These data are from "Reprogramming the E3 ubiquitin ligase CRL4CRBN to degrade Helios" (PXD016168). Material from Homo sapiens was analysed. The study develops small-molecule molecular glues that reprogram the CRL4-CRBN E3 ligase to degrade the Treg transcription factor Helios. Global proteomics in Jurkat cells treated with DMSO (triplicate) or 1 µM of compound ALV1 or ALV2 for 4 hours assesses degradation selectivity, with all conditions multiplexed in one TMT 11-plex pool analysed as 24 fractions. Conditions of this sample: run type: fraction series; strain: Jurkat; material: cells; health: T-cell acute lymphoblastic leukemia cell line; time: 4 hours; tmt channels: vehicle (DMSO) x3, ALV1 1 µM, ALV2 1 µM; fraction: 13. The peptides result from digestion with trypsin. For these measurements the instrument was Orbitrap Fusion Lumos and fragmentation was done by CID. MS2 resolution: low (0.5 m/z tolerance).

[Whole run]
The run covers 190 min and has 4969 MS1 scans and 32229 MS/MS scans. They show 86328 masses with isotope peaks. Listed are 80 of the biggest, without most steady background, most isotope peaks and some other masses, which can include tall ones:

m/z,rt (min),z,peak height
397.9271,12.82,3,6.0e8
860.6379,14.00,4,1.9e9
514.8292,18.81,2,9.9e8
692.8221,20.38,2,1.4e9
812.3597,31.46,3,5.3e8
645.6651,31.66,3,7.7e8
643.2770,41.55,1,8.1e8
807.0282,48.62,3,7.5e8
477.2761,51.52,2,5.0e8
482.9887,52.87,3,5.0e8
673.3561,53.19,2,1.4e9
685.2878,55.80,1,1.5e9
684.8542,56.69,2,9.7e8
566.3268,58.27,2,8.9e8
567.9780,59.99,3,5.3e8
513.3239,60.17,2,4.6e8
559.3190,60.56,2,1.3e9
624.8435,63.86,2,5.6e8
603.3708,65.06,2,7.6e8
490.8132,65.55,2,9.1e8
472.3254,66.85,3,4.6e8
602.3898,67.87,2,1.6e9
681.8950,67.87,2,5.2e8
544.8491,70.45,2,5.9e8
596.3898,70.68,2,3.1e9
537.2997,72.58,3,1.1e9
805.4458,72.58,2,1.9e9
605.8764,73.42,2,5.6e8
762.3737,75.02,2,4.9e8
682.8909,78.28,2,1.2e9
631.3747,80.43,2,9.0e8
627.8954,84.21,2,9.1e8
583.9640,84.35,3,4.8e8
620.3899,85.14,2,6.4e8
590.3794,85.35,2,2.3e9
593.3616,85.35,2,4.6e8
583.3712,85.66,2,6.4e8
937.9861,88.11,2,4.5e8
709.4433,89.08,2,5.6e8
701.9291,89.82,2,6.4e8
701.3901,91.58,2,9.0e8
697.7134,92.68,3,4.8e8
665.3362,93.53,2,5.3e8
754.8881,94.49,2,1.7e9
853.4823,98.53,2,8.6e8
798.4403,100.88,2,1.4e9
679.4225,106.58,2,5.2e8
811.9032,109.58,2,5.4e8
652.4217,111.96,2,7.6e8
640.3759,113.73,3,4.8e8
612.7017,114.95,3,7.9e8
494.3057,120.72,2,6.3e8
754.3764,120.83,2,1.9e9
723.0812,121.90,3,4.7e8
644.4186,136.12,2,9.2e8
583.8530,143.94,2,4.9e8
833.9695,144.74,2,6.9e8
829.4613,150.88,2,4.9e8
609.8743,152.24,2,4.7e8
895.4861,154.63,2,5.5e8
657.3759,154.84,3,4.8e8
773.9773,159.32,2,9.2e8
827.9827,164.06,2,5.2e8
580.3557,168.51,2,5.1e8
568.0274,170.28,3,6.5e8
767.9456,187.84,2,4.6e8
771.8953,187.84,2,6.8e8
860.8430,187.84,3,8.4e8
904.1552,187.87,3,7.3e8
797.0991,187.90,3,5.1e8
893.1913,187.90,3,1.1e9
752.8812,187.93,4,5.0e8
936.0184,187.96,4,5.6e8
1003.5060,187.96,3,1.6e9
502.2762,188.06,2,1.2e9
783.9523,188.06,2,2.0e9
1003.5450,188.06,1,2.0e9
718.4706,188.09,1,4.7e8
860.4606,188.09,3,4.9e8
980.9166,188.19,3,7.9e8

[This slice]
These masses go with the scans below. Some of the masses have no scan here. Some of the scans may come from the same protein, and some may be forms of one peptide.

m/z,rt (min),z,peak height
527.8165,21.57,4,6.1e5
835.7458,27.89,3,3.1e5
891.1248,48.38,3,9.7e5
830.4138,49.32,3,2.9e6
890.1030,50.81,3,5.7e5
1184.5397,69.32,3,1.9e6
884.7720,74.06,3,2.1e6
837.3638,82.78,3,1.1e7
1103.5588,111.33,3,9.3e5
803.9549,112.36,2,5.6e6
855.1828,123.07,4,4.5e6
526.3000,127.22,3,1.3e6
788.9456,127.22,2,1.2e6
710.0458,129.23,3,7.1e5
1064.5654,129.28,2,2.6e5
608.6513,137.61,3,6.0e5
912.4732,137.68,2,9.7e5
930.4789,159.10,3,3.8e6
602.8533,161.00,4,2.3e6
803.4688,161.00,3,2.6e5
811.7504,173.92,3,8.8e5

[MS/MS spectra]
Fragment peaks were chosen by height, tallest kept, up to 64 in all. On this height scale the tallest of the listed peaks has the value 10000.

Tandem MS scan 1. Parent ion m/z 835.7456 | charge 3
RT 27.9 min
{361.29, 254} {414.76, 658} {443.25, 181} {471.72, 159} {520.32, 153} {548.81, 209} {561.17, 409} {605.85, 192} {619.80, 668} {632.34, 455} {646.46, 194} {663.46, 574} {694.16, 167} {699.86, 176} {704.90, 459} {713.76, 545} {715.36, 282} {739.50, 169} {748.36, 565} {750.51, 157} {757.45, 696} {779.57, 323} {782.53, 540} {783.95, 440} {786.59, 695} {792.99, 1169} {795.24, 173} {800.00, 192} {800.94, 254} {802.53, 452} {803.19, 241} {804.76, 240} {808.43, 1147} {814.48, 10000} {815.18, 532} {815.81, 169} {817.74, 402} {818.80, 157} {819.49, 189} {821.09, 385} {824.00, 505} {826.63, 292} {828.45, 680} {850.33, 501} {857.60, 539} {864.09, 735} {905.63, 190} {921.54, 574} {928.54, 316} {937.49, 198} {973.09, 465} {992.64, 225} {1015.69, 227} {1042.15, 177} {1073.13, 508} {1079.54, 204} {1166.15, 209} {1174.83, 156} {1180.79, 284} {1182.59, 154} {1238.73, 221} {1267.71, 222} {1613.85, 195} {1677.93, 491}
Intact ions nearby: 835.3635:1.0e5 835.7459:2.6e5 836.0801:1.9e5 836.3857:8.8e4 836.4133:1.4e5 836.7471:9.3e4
Proposed sequence: [TMT6plex]-TRPEDGGPGAASTSAAAM[Oxidation]ATVGER, probability 0.99
Peaks accounted for:
ion	m/z
y3	361.29
y5	561.17
y6	632.34
y7	779.57
y8	850.33
y9	921.54
y10	992.64
y12	1180.79
y13	1267.71
y17++	782.53
y19	1677.93
b5++	414.76
b9++	548.81
b11	1238.73
b12++	663.46
b14++	757.45
b15++	792.99
b17++	864.09
b19++	973.09
b21++	1073.13
b23++	1166.15
b15-H2O++	783.95
b18-H2O++	928.54

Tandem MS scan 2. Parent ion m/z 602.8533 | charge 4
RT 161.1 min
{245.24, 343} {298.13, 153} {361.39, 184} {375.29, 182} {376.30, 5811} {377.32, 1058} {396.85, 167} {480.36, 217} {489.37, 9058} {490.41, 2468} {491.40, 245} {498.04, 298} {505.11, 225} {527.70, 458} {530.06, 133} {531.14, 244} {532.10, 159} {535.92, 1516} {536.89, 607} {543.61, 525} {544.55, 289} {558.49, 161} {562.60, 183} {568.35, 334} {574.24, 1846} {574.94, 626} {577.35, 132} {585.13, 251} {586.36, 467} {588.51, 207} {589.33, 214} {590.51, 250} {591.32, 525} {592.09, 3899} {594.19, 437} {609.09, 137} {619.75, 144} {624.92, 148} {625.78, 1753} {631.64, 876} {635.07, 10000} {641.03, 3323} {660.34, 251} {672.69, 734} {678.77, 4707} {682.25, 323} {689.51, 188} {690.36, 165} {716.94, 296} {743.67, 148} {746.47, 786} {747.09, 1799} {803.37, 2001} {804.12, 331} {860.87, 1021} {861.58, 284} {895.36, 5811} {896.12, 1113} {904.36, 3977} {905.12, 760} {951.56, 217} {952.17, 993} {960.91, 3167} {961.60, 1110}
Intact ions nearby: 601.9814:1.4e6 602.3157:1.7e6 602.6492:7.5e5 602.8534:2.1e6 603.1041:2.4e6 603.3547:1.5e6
Proposed sequence: [TMT6plex]-HLQLAIRGDEELDSLIK[TMT6plex], probability 0.90
Peaks accounted for:
ion	m/z
y1	376.30
y2	489.37
y2++	245.24
y8++	588.51
b2	480.36
b11++	746.47
b12++	803.37
b12+++	535.92
b13++	860.87
b13+++	574.24
b14++	904.36
b15++	960.91
b15+++	641.03
b16+++	678.77
b3-NH3	591.32
y1 iso1	377.32
y2 iso1	490.41

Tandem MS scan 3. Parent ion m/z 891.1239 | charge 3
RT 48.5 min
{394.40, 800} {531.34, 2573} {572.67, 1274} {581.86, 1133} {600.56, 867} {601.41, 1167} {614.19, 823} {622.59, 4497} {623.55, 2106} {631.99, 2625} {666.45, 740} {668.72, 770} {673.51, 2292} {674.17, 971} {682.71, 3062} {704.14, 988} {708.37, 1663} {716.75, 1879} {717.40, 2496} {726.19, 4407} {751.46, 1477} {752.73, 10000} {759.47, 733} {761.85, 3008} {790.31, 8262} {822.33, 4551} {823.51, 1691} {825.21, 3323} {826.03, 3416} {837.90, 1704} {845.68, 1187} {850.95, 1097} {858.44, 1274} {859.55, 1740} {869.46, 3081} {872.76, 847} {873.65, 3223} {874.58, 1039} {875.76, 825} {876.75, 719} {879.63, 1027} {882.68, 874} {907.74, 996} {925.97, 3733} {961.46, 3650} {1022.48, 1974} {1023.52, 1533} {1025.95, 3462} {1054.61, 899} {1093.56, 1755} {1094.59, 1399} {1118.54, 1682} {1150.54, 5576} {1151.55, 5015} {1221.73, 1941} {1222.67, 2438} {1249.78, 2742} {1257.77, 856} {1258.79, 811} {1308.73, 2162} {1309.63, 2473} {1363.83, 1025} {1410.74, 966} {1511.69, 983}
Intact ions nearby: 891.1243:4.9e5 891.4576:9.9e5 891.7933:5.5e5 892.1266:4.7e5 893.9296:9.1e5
Proposed sequence: [TMT6plex]-K[TMT6plex]AEATTTTTSAGAEAAEGQFDR, probability 0.99
Peaks accounted for:
ion	m/z
y5	622.59
y6	751.46
y7	822.33
y9	1022.48
y10	1093.56
y11	1150.54
y12	1221.73
y13	1308.73
y18++	907.74
b3++	394.40
b4	858.44
b8++	631.99
b9	1363.83
b9++	682.71
b10++	726.19
b11++	761.85
b12++	790.31
b15++	925.97
b16++	961.46
b17++	1025.95
b19++	1118.54
b11-H2O++	752.73
a3	759.47
y5 iso1	623.55
y7 iso1	823.51
y9 iso1	1023.52
y10 iso1	1094.59
y11 iso1	1151.55

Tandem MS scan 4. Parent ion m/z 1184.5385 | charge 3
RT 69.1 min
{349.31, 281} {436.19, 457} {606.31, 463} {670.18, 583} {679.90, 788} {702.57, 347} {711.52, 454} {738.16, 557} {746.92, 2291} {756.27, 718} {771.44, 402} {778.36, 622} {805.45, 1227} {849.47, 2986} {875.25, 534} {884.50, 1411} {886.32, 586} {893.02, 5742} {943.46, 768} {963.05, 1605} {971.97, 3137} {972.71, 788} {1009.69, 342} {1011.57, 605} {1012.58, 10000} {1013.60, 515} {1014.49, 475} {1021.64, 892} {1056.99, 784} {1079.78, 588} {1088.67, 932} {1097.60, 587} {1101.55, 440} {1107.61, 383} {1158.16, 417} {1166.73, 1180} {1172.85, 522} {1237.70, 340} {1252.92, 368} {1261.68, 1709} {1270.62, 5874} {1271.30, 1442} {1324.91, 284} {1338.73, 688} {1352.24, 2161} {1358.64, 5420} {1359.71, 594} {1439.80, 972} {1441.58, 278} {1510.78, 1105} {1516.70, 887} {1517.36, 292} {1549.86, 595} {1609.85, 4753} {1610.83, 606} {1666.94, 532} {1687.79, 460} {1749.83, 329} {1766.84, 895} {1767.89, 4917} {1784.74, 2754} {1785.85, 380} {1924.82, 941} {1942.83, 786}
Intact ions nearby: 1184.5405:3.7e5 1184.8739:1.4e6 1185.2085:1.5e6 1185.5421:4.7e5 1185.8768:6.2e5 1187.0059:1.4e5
Proposed sequence: [TMT6plex]-SSSDTAAYPAGTTAVGTPGNGTPC[Carbamidomethyl]SQDTSFSSSR, probability 0.99
Peaks accounted for:
ion	m/z
y3	349.31
y4	436.19
y7	771.44
y8	886.32
y10	1101.55
y12	1358.64
y12++	679.90
y14	1516.70
y16	1687.79
y17	1784.74
y17++	893.02
y18++	943.46
y19	1942.83
y19++	971.97
y20++	1021.64
y21++	1056.99
y22++	1107.61
y23++	1158.16
y26++	1270.62
y27++	1352.24
b4	606.31
b6	778.36
b7	849.47
b8	1012.58
b11	1237.70
b12	1338.73
b13	1439.80
b14	1510.78
b15	1609.85
b15++	805.45
b16	1666.94
b17	1767.89
b17++	884.50
b22++	1097.60
y17-H2O	1766.84
y19-H2O	1924.82
y19-H2O++	963.05
b17-H2O	1749.83
b20-H2O++	1009.69
b22-H2O++	1088.67
b30-H2O++	1549.86
y11 or y26-H2O++	1261.68
b8 iso1	1013.60
y12 iso1	1359.71
b15 iso1	1610.83
y17 iso1	1785.85

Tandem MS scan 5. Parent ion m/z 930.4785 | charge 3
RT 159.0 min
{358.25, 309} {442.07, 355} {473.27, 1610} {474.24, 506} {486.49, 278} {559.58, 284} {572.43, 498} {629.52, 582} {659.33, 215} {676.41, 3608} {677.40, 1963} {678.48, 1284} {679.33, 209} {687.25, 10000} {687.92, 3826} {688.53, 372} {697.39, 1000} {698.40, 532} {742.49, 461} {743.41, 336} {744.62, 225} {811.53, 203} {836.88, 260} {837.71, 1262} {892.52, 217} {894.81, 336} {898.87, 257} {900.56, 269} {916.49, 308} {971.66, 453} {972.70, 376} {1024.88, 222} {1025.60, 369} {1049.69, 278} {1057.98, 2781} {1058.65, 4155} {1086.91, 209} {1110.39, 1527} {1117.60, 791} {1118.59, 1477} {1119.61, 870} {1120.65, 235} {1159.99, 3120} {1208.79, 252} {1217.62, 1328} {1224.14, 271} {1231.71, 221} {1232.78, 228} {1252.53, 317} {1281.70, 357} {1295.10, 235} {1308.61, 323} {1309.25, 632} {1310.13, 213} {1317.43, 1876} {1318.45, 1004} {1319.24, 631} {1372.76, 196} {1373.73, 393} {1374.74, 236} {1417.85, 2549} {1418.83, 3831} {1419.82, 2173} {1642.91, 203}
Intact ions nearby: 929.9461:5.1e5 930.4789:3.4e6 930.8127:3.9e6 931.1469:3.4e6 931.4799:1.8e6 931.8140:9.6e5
Proposed sequence: [TMT6plex]-QDVGISAAFLADVRPQTDGC[Carbamidomethyl]NGLR, probability 0.99
Peaks accounted for:
ion	m/z
y6	676.41
y8	892.52
y10	1117.60
y12	1372.76
y12++	687.25
b1	358.25
b2	473.27
b3	572.43
b4	629.52
b5	742.49
b7	900.56
b8	971.66
b9	1118.59
b10	1231.71
b12	1417.85
b18++	1057.98
y6-NH3	659.33
b2 iso1	474.24
y6 iso1	677.40
b9 iso1	1119.61

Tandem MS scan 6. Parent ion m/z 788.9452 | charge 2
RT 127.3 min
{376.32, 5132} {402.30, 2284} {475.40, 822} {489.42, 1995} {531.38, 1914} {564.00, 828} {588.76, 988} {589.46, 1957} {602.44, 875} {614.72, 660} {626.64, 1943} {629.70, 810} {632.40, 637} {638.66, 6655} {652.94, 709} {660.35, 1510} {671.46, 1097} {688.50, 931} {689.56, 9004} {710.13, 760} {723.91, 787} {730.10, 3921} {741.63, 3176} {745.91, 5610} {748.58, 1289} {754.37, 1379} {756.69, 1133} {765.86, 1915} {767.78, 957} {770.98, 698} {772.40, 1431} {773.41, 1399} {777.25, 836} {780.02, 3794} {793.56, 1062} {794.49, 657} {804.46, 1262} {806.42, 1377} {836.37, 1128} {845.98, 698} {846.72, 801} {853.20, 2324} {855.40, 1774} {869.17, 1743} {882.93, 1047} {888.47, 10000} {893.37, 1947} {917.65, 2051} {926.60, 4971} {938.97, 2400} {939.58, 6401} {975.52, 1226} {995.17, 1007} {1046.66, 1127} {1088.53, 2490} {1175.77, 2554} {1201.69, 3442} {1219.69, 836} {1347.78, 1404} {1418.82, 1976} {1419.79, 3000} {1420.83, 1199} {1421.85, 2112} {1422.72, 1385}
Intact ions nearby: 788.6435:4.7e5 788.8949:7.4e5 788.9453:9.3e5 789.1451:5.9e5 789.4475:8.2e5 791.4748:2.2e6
Proposed sequence: [TMT6plex]-GDEELDSLIK[TMT6plex], probability 0.99
Peaks accounted for:
ion	m/z
y1	376.32
y2	489.42
y3	602.44
y4	689.56
y5	804.46
y6	917.65
y7	1046.66
y8	1175.77
b2	402.30
b3	531.38
b4	660.35
b6	888.47
b7	975.52
b8	1088.53
b9	1201.69
a4	632.40
p-H2O++	780.02

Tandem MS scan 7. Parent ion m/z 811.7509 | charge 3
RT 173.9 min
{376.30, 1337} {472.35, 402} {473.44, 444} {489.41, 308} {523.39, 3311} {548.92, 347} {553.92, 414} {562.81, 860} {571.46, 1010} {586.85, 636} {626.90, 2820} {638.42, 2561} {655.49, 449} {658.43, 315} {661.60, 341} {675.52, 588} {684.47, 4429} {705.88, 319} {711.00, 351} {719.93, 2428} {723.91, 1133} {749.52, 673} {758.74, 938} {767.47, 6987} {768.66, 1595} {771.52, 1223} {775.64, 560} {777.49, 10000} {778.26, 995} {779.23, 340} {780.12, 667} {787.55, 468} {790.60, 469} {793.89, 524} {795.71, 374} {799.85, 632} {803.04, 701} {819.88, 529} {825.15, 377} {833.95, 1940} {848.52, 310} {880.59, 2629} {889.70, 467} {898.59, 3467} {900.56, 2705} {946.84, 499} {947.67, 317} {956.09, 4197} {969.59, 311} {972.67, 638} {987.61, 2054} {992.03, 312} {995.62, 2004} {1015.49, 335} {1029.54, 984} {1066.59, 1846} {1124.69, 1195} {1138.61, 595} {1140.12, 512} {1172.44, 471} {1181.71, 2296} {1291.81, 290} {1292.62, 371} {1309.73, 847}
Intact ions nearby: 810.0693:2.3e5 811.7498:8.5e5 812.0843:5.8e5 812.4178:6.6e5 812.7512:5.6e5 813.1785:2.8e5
Proposed sequence: [TMT6plex]-IEWLESHQDADIEDFK[TMT6plex], probability 0.99
Peaks accounted for:
ion	m/z
y1	376.30
y2	523.39
y3	638.42
y4	767.47
y5	880.59
y6	995.62
y7	1066.59
y8	1181.71
y9	1309.73
y9++	655.49
y10++	723.91
b2	472.35
b3	658.43
b4	771.52
b5	900.56
b6	987.61
b7	1124.69
b7++	562.81
b8++	626.90
b9++	684.47
b10++	719.93
b11++	777.49
b12++	833.95
b13++	898.59
b14++	956.09
b15++	1029.54
y4-H2O	749.52
b6-H2O	969.59
y4 iso1	768.66

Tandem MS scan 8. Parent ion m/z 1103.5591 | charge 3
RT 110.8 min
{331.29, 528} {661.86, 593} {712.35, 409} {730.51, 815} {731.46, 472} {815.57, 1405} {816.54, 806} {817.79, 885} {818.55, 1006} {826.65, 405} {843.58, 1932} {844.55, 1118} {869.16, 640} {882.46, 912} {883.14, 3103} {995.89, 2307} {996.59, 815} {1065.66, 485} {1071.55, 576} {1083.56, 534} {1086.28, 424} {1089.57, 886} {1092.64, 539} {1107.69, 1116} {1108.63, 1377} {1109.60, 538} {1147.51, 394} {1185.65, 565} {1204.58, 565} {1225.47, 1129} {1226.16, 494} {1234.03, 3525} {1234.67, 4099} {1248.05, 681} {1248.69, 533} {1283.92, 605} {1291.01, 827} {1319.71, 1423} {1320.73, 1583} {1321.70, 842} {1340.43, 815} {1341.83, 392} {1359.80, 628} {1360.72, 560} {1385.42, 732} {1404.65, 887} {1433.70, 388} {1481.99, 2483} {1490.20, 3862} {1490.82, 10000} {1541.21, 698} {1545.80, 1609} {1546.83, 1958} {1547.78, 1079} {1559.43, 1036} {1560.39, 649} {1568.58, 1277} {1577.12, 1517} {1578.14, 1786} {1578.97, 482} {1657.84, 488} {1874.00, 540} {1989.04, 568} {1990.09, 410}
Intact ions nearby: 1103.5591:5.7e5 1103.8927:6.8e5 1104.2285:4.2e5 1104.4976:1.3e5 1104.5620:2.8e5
Proposed sequence: [TMT6plex]-TPNSTLPPAGRPSEEPEPDYEAIQTLNR, probability 0.90
Peaks accounted for:
ion	m/z
y7	815.57
y9	1107.69
y11	1319.71
y13	1545.80
y22++	1234.03
y27++	1490.20
b1	331.29
b5	730.51
b6	843.58
b9	1108.63
b15++	882.46
b17	1990.09
b17++	995.89
y9-H2O	1089.57
y10-H2O	1204.58
y14-NH3	1657.84
y16-NH3	1874.00
b5-H2O	712.35
b6-NH3	826.65
b5 iso1	731.46
y7 iso1	816.54
b6 iso1	844.55
b9 iso1	1109.60

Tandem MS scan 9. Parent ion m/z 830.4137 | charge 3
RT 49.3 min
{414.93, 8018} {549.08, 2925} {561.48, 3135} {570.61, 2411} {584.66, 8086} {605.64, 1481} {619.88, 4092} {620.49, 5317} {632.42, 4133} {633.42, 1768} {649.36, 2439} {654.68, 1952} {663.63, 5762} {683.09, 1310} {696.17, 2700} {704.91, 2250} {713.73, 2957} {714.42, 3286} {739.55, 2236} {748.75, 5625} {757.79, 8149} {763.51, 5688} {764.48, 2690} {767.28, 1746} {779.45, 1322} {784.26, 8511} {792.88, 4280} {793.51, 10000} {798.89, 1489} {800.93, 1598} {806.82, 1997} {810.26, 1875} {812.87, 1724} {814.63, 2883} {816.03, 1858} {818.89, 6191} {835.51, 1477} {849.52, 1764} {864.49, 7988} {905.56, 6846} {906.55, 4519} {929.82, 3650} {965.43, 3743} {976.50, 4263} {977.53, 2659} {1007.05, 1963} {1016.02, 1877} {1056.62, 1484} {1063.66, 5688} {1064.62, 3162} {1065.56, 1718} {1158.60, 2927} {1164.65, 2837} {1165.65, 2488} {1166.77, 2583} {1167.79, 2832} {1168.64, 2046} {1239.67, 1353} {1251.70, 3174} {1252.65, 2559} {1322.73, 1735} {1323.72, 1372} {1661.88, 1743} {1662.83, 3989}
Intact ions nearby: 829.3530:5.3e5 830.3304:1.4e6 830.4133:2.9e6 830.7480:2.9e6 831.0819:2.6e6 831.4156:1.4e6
Compared with scan 1, this peptide measures about 16.00 Da lighter. Shared peaks include scan 1's b5++, b9++, b12++, b14++, b15++, y5 and y6. Shifted by that mass, divided by the ion's charge: scan 1's b19++ to 965.43, y7 to 763.51, y9 to 905.56, y10 to 976.50, y12 to 1164.65.
Proposed sequence: [TMT6plex]-TRPEDGGPGAASTSAAAMATVGER, probability 0.99
Peaks accounted for:
ion	m/z
y5	561.48
y6	632.42
y7	763.51
y9	905.56
y10	976.50
y11	1063.66
y12	1164.65
y13	1251.70
y14	1322.73
y19	1661.88
b5++	414.93
b9++	549.08
b10	1167.79
b11++	619.88
b12++	663.63
b14++	757.79
b15++	792.88
b18++	929.82
b19++	965.43
b12-H2O++	654.68
b10++ or b3	584.66
y6 iso1	633.42
y7 iso1	764.48
y9 iso1	906.55
y10 iso1	977.53
y11 iso1	1064.62
y12 iso1	1165.65
b10 iso1	1168.64
y13 iso1	1252.65
y14 iso1	1323.72

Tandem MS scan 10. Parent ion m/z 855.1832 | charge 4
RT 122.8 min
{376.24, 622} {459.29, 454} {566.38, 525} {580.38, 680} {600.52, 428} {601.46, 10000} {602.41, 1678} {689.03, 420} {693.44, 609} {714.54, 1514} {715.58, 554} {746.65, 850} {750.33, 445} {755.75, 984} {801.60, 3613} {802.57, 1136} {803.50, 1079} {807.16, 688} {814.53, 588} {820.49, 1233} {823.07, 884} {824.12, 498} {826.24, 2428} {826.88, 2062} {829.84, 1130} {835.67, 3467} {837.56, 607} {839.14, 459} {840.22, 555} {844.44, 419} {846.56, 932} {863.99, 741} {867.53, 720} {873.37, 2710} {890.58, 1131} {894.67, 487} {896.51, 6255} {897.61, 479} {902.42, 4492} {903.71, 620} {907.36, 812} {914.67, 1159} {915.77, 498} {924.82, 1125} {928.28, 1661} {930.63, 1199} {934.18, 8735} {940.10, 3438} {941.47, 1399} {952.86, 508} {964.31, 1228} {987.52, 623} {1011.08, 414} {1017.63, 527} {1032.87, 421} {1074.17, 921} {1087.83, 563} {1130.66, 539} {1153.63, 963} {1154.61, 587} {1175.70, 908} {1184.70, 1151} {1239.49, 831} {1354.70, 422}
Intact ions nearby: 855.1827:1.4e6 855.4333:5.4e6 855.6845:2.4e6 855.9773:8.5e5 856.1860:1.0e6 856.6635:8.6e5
Proposed sequence: [TMT6plex]-NDSFFTPDSNHNSLSQSTTGHLSLPQK[TMT6plex], probability 0.99
Peaks accounted for:
ion	m/z
y1	376.24
y3	601.46
y4	714.54
y5	801.60
y6	914.67
y13++	807.16
y15++	907.36
y16++	964.31
y17++	1032.87
y19+++	755.75
y21++	1239.49
y21+++	826.88
b2	459.29
b4	693.44
b6	941.47
b8	1153.63
b10	1354.70
b11++	746.65
b16++	1011.08
b21+++	835.67
b22+++	873.37
b23+++	902.42
b24+++	940.10
y3 iso1	602.41
y4 iso1	715.58
y5 iso1	802.57
y6 iso1	915.77
b8 iso1	1154.61

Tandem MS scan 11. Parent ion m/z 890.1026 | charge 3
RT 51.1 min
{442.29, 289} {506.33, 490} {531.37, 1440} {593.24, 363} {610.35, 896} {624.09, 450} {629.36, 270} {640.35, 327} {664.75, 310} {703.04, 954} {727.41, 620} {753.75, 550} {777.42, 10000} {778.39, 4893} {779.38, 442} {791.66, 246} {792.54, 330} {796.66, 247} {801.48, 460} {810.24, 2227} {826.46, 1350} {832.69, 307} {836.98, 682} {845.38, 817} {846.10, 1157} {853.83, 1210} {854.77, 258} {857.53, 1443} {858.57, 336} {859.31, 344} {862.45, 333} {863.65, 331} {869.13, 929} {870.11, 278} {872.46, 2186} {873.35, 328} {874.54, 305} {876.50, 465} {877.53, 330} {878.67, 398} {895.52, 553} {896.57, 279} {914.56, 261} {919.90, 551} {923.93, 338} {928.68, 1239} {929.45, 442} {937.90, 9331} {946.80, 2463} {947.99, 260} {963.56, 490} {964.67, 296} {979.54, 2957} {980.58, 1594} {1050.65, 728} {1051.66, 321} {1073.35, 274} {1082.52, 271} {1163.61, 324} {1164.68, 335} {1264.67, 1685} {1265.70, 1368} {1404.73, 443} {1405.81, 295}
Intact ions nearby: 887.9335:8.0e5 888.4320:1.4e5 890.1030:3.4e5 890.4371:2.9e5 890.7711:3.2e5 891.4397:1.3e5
Proposed sequence: [TMT6plex]-QVSSSSSSPSTPSGLSSVPSSPM[Oxidation]SR, probability 0.90
Peaks accounted for:
ion	m/z
y4	506.33
y5	593.24
y7	777.42
y8	876.50
y9	963.56
y10	1050.65
y14	1404.73
y14++	703.04
y17++	845.38
b8	979.54
b11	1264.67
b15++	810.24
b16++	853.83
b18++	946.80
b18-H2O++	937.90
y7 iso1	778.39
y8 iso1	877.53
y9 iso1	964.67
b8 iso1	980.58
y10 iso1	1051.66
b11 iso1	1265.70
y14 iso1	1405.81

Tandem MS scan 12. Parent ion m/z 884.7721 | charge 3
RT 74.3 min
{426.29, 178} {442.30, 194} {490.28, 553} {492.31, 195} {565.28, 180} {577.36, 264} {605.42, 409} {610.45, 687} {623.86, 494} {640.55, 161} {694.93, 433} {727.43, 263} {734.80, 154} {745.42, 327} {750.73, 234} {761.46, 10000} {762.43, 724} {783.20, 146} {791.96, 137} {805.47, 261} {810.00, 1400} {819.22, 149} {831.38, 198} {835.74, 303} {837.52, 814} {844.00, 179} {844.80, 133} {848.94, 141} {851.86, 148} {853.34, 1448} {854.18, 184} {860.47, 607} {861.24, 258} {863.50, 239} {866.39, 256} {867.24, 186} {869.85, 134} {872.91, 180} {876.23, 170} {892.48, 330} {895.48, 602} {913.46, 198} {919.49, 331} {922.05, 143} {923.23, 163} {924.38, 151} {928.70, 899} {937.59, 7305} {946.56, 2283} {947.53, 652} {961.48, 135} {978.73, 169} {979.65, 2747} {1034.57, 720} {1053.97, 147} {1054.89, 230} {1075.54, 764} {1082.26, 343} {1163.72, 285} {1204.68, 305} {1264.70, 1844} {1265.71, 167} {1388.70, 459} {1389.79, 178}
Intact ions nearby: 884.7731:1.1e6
Against scan 11, this peptide measures about 15.99 Da lighter. The peaks in common include scan 11's b8, b11, b15++, b16++ and b18++. Shifted by that mass: that scan's y4 to 490.28, y5 to 577.36, y7 to 761.46, y8 to 860.47, y10 to 1034.57.
Proposed sequence: [TMT6plex]-QVSSSSSSPSTPSGLSSVPSSPMSR, probability 0.99
Peaks accounted for:
ion	m/z
y4	490.28
y5	577.36
y7	761.46
y8	860.47
y10	1034.57
y12	1204.68
y14	1388.70
y14++	694.93
y15++	745.42
y17++	837.52
b6	805.47
b7	892.48
b8	979.65
b10	1163.72
b11	1264.70
b15++	810.00
b16++	853.34
b18++	946.56
b21++	1082.26
b18-H2O++	937.59
y7 iso1	762.43
b11 iso1	1265.71
y14 iso1	1389.79

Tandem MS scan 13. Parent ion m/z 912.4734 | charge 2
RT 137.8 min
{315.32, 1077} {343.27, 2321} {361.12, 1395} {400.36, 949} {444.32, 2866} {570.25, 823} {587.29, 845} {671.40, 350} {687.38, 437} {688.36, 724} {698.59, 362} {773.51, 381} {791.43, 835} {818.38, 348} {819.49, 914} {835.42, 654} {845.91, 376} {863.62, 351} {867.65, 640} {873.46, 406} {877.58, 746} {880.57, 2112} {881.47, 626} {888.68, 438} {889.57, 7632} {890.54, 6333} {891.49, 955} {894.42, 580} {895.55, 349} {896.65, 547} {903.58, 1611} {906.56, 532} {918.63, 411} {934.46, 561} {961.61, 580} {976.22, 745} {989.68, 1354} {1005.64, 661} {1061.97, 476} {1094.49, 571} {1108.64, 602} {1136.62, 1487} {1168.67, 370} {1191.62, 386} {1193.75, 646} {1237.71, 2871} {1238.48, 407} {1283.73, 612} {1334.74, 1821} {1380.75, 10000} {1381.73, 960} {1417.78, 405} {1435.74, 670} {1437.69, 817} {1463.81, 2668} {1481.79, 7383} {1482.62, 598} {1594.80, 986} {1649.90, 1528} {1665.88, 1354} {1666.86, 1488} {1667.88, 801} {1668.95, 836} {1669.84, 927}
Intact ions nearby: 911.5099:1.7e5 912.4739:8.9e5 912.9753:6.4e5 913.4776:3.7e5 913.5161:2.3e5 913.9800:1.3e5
Proposed sequence: [TMT6plex]-ITPS[Formyl]YVAFTPEGER, probability 0.85
Peaks accounted for:
ion	m/z
y3	361.12
y5	587.29
y6	688.36
y7	835.42
y8	906.56
y9	1005.64
y10	1168.67
y11	1283.73
y12	1380.75
y13	1481.79
b1	343.27
b2	444.32
b5	819.49
b6	918.63
b7	989.68
b8	1136.62
b9	1237.71
b10	1334.74
b11	1463.81
b13	1649.90
y5-NH3	570.25
y6-NH3	671.40
y7-NH3	818.38
a1	315.32
a5	791.43
a7	961.61
a8	1108.64
a11	1435.74
p-H2O++	903.58
y12 iso1	1381.73
y13 iso1	1482.62

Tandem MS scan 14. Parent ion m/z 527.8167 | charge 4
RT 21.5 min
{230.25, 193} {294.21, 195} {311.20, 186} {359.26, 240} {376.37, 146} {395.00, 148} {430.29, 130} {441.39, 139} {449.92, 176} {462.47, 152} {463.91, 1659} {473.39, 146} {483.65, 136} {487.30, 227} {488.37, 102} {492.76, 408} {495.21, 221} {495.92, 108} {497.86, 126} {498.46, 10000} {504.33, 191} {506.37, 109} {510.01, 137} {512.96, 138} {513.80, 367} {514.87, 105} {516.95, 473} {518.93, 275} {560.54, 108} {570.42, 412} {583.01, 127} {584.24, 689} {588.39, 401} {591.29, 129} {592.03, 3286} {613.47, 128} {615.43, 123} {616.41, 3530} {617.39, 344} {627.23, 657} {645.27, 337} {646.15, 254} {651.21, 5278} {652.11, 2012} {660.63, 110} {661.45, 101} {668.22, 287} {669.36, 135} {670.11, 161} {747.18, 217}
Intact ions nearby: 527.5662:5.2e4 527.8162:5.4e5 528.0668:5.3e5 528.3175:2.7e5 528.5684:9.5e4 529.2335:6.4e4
Proposed sequence: [TMT6plex]-EAGEPGRPGTK[TMT6plex]PPK[TMT6plex], probability 0.99
Peaks accounted for:
ion	m/z
y3	570.42
y7++	592.03
y10++	747.18
y10+++	498.46
y13+++	584.24
b3	487.30
b4	616.41
b7++	463.91
a4	588.39
b4 iso1	617.39

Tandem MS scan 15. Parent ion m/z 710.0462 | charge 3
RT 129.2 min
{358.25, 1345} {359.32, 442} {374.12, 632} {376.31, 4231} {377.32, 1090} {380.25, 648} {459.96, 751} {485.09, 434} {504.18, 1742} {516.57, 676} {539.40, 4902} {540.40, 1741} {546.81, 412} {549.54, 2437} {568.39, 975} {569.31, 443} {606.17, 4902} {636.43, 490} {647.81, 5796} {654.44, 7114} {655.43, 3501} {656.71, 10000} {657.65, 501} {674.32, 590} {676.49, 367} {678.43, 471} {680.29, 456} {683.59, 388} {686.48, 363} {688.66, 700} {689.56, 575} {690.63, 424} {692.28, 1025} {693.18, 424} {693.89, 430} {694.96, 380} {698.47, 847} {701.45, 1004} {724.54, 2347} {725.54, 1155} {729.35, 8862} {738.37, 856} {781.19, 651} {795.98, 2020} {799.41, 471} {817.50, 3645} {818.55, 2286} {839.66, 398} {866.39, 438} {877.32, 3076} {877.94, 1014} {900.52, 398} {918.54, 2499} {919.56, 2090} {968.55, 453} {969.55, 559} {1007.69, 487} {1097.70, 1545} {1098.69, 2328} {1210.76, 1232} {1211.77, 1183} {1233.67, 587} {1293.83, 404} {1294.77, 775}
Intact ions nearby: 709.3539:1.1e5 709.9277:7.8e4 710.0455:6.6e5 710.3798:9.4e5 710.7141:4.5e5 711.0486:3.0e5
Proposed sequence: [TMT6plex]-QPIGVDEEITYDYK[TMT6plex], probability 0.99
Peaks accounted for:
ion	m/z
y1	376.31
y2	539.40
y3	654.44
y4	817.50
y5	918.54
y5++	459.96
y11++	781.19
b1	358.25
b3	568.39
b5	724.54
b6	839.66
b7	968.55
b8	1097.70
b8++	549.54
b9	1210.76
b9++	606.17
b10++	656.71
b11++	738.37
b13++	877.32
y4-H2O	799.41
y5-H2O	900.52
y9-H2O++	693.89
b10-H2O	1293.83
b10-NH3	1294.77
y1 iso1	377.32
b3 iso1	569.31
y3 iso1	655.43
b5 iso1	725.54
y4 iso1	818.55
b9 iso1	1211.77

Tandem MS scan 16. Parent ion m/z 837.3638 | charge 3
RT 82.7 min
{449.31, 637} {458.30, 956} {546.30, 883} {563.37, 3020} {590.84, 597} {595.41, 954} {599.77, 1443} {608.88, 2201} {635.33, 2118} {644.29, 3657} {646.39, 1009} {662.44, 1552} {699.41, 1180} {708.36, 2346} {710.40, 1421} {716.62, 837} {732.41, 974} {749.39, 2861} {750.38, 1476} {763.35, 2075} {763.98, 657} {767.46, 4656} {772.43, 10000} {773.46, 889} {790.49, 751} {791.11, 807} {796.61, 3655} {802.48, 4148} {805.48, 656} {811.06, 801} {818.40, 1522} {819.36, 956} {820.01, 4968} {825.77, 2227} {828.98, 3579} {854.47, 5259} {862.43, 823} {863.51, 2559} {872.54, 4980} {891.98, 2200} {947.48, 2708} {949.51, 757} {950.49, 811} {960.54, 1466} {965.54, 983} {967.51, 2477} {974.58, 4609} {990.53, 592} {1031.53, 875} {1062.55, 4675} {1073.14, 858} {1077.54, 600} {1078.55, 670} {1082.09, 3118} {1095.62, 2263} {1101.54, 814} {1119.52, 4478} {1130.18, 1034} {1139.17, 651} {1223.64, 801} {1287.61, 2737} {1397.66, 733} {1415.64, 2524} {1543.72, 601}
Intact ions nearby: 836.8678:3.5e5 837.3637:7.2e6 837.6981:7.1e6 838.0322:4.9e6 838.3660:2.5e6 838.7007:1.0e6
Proposed sequence: [TMT6plex]-EDGDGDEDGPAQQLSGFNTNQS, probability 0.99
Peaks accounted for:
ion	m/z
y4	449.31
y5	563.37
y6	710.40
y7	767.46
y8	854.47
y9	967.51
y10	1095.62
y11	1223.64
b4	646.39
b6	818.40
b7	947.48
b8	1062.55
b9	1119.52
b10++	608.88
b11	1287.61
b11++	644.29
b12	1415.64
b12++	708.36
b13	1543.72
b13++	772.43
b14++	828.98
b15++	872.54
b17++	974.58
b18++	1031.53
b19++	1082.09
b20++	1139.17
y5-NH3	546.30
y7-H2O	749.39
y9-H2O	949.51
y9-NH3	950.49
y10-H2O	1077.54
y10-NH3	1078.55
b9-H2O	1101.54
b11-H2O++	635.33
b12-H2O	1397.66
b12-H2O++	699.41
b14-H2O++	820.01
b15-H2O++	863.51
b16-H2O++	891.98
b17-H2O++	965.54
b19-H2O++	1073.14
b20-H2O++	1130.18
a6	790.49
b6 iso1	819.36

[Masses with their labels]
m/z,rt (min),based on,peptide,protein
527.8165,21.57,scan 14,[TMT6plex]-EAGEPGRPGTK[TMT6plex]PPK[TMT6plex],SETD1A
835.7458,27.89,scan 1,[TMT6plex]-TRPEDGGPGAASTSAAAM[Oxidation]ATVGER,ATXN7
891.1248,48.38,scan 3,[TMT6plex]-K[TMT6plex]AEATTTTTSAGAEAAEGQFDR,CPD
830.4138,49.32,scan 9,[TMT6plex]-TRPEDGGPGAASTSAAAMATVGER,ATXN7
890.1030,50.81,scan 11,[TMT6plex]-QVSSSSSSPSTPSGLSSVPSSPM[Oxidation]SR,ATXN7
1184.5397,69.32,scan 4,[TMT6plex]-SSSDTAAYPAGTTAVGTPGNGTPC[Carbamidomethyl]SQDTSFSSSR,SETD1A
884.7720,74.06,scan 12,[TMT6plex]-QVSSSSSSPSTPSGLSSVPSSPMSR,ATXN7
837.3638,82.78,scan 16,[TMT6plex]-EDGDGDEDGPAQQLSGFNTNQS,ARHGAP45
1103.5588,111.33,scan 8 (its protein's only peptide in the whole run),[TMT6plex]-TPNSTLPPAGRPSEEPEPDYEAIQTLNR,PAG1 (rests on one peptide)
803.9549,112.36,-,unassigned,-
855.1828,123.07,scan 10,[TMT6plex]-NDSFFTPDSNHNSLSQSTTGHLSLPQK[TMT6plex],RPRD2
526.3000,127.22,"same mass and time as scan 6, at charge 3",[TMT6plex]-GDEELDSLIK[TMT6plex],H2AZ1 (or a close relative)
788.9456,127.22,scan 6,[TMT6plex]-GDEELDSLIK[TMT6plex],H2AZ1 (or a close relative)
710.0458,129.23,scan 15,[TMT6plex]-QPIGVDEEITYDYK[TMT6plex],SETD1A
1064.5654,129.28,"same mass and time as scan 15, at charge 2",[TMT6plex]-QPIGVDEEITYDYK[TMT6plex],SETD1A
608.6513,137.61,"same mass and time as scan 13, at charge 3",[TMT6plex]-ITPS[Formyl]YVAFTPEGER,HSPA5
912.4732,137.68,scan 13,[TMT6plex]-ITPS[Formyl]YVAFTPEGER,HSPA5
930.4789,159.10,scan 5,[TMT6plex]-QDVGISAAFLADVRPQTDGC[Carbamidomethyl]NGLR,GTF2H1
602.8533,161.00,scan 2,[TMT6plex]-HLQLAIRGDEELDSLIK[TMT6plex],H2AZ1 (or a close relative)
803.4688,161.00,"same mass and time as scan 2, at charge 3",[TMT6plex]-HLQLAIRGDEELDSLIK[TMT6plex],H2AZ1 (or a close relative)
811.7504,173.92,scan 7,[TMT6plex]-IEWLESHQDADIEDFK[TMT6plex],HSPA5

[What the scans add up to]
- Scans 1, 9, 11 and 12: 2 peptides of Ataxin-7 (ATXN7, O15265). These scans cover residues 58-81 and 645-669 of its 892 residues.
- Scans 2 and 6: 2 peptides of Histone H2A.Z (H2AZ1, P0C0S5). These scans cover residues 86-102 of its 128 residues. Each could also come from a close relative.
- Scans 4, 14 and 15: 3 peptides of Histone-lysine N-methyltransferase SETD1A (SETD1A, O15047). These scans cover residues 220-253, 930-943 and 1672-1685 of its 1707 residues.
- Scans 7 and 13: 2 peptides of Endoplasmic reticulum chaperone BiP (HSPA5, P11021). These scans cover residues 61-74 and 602-617 of its 654 residues.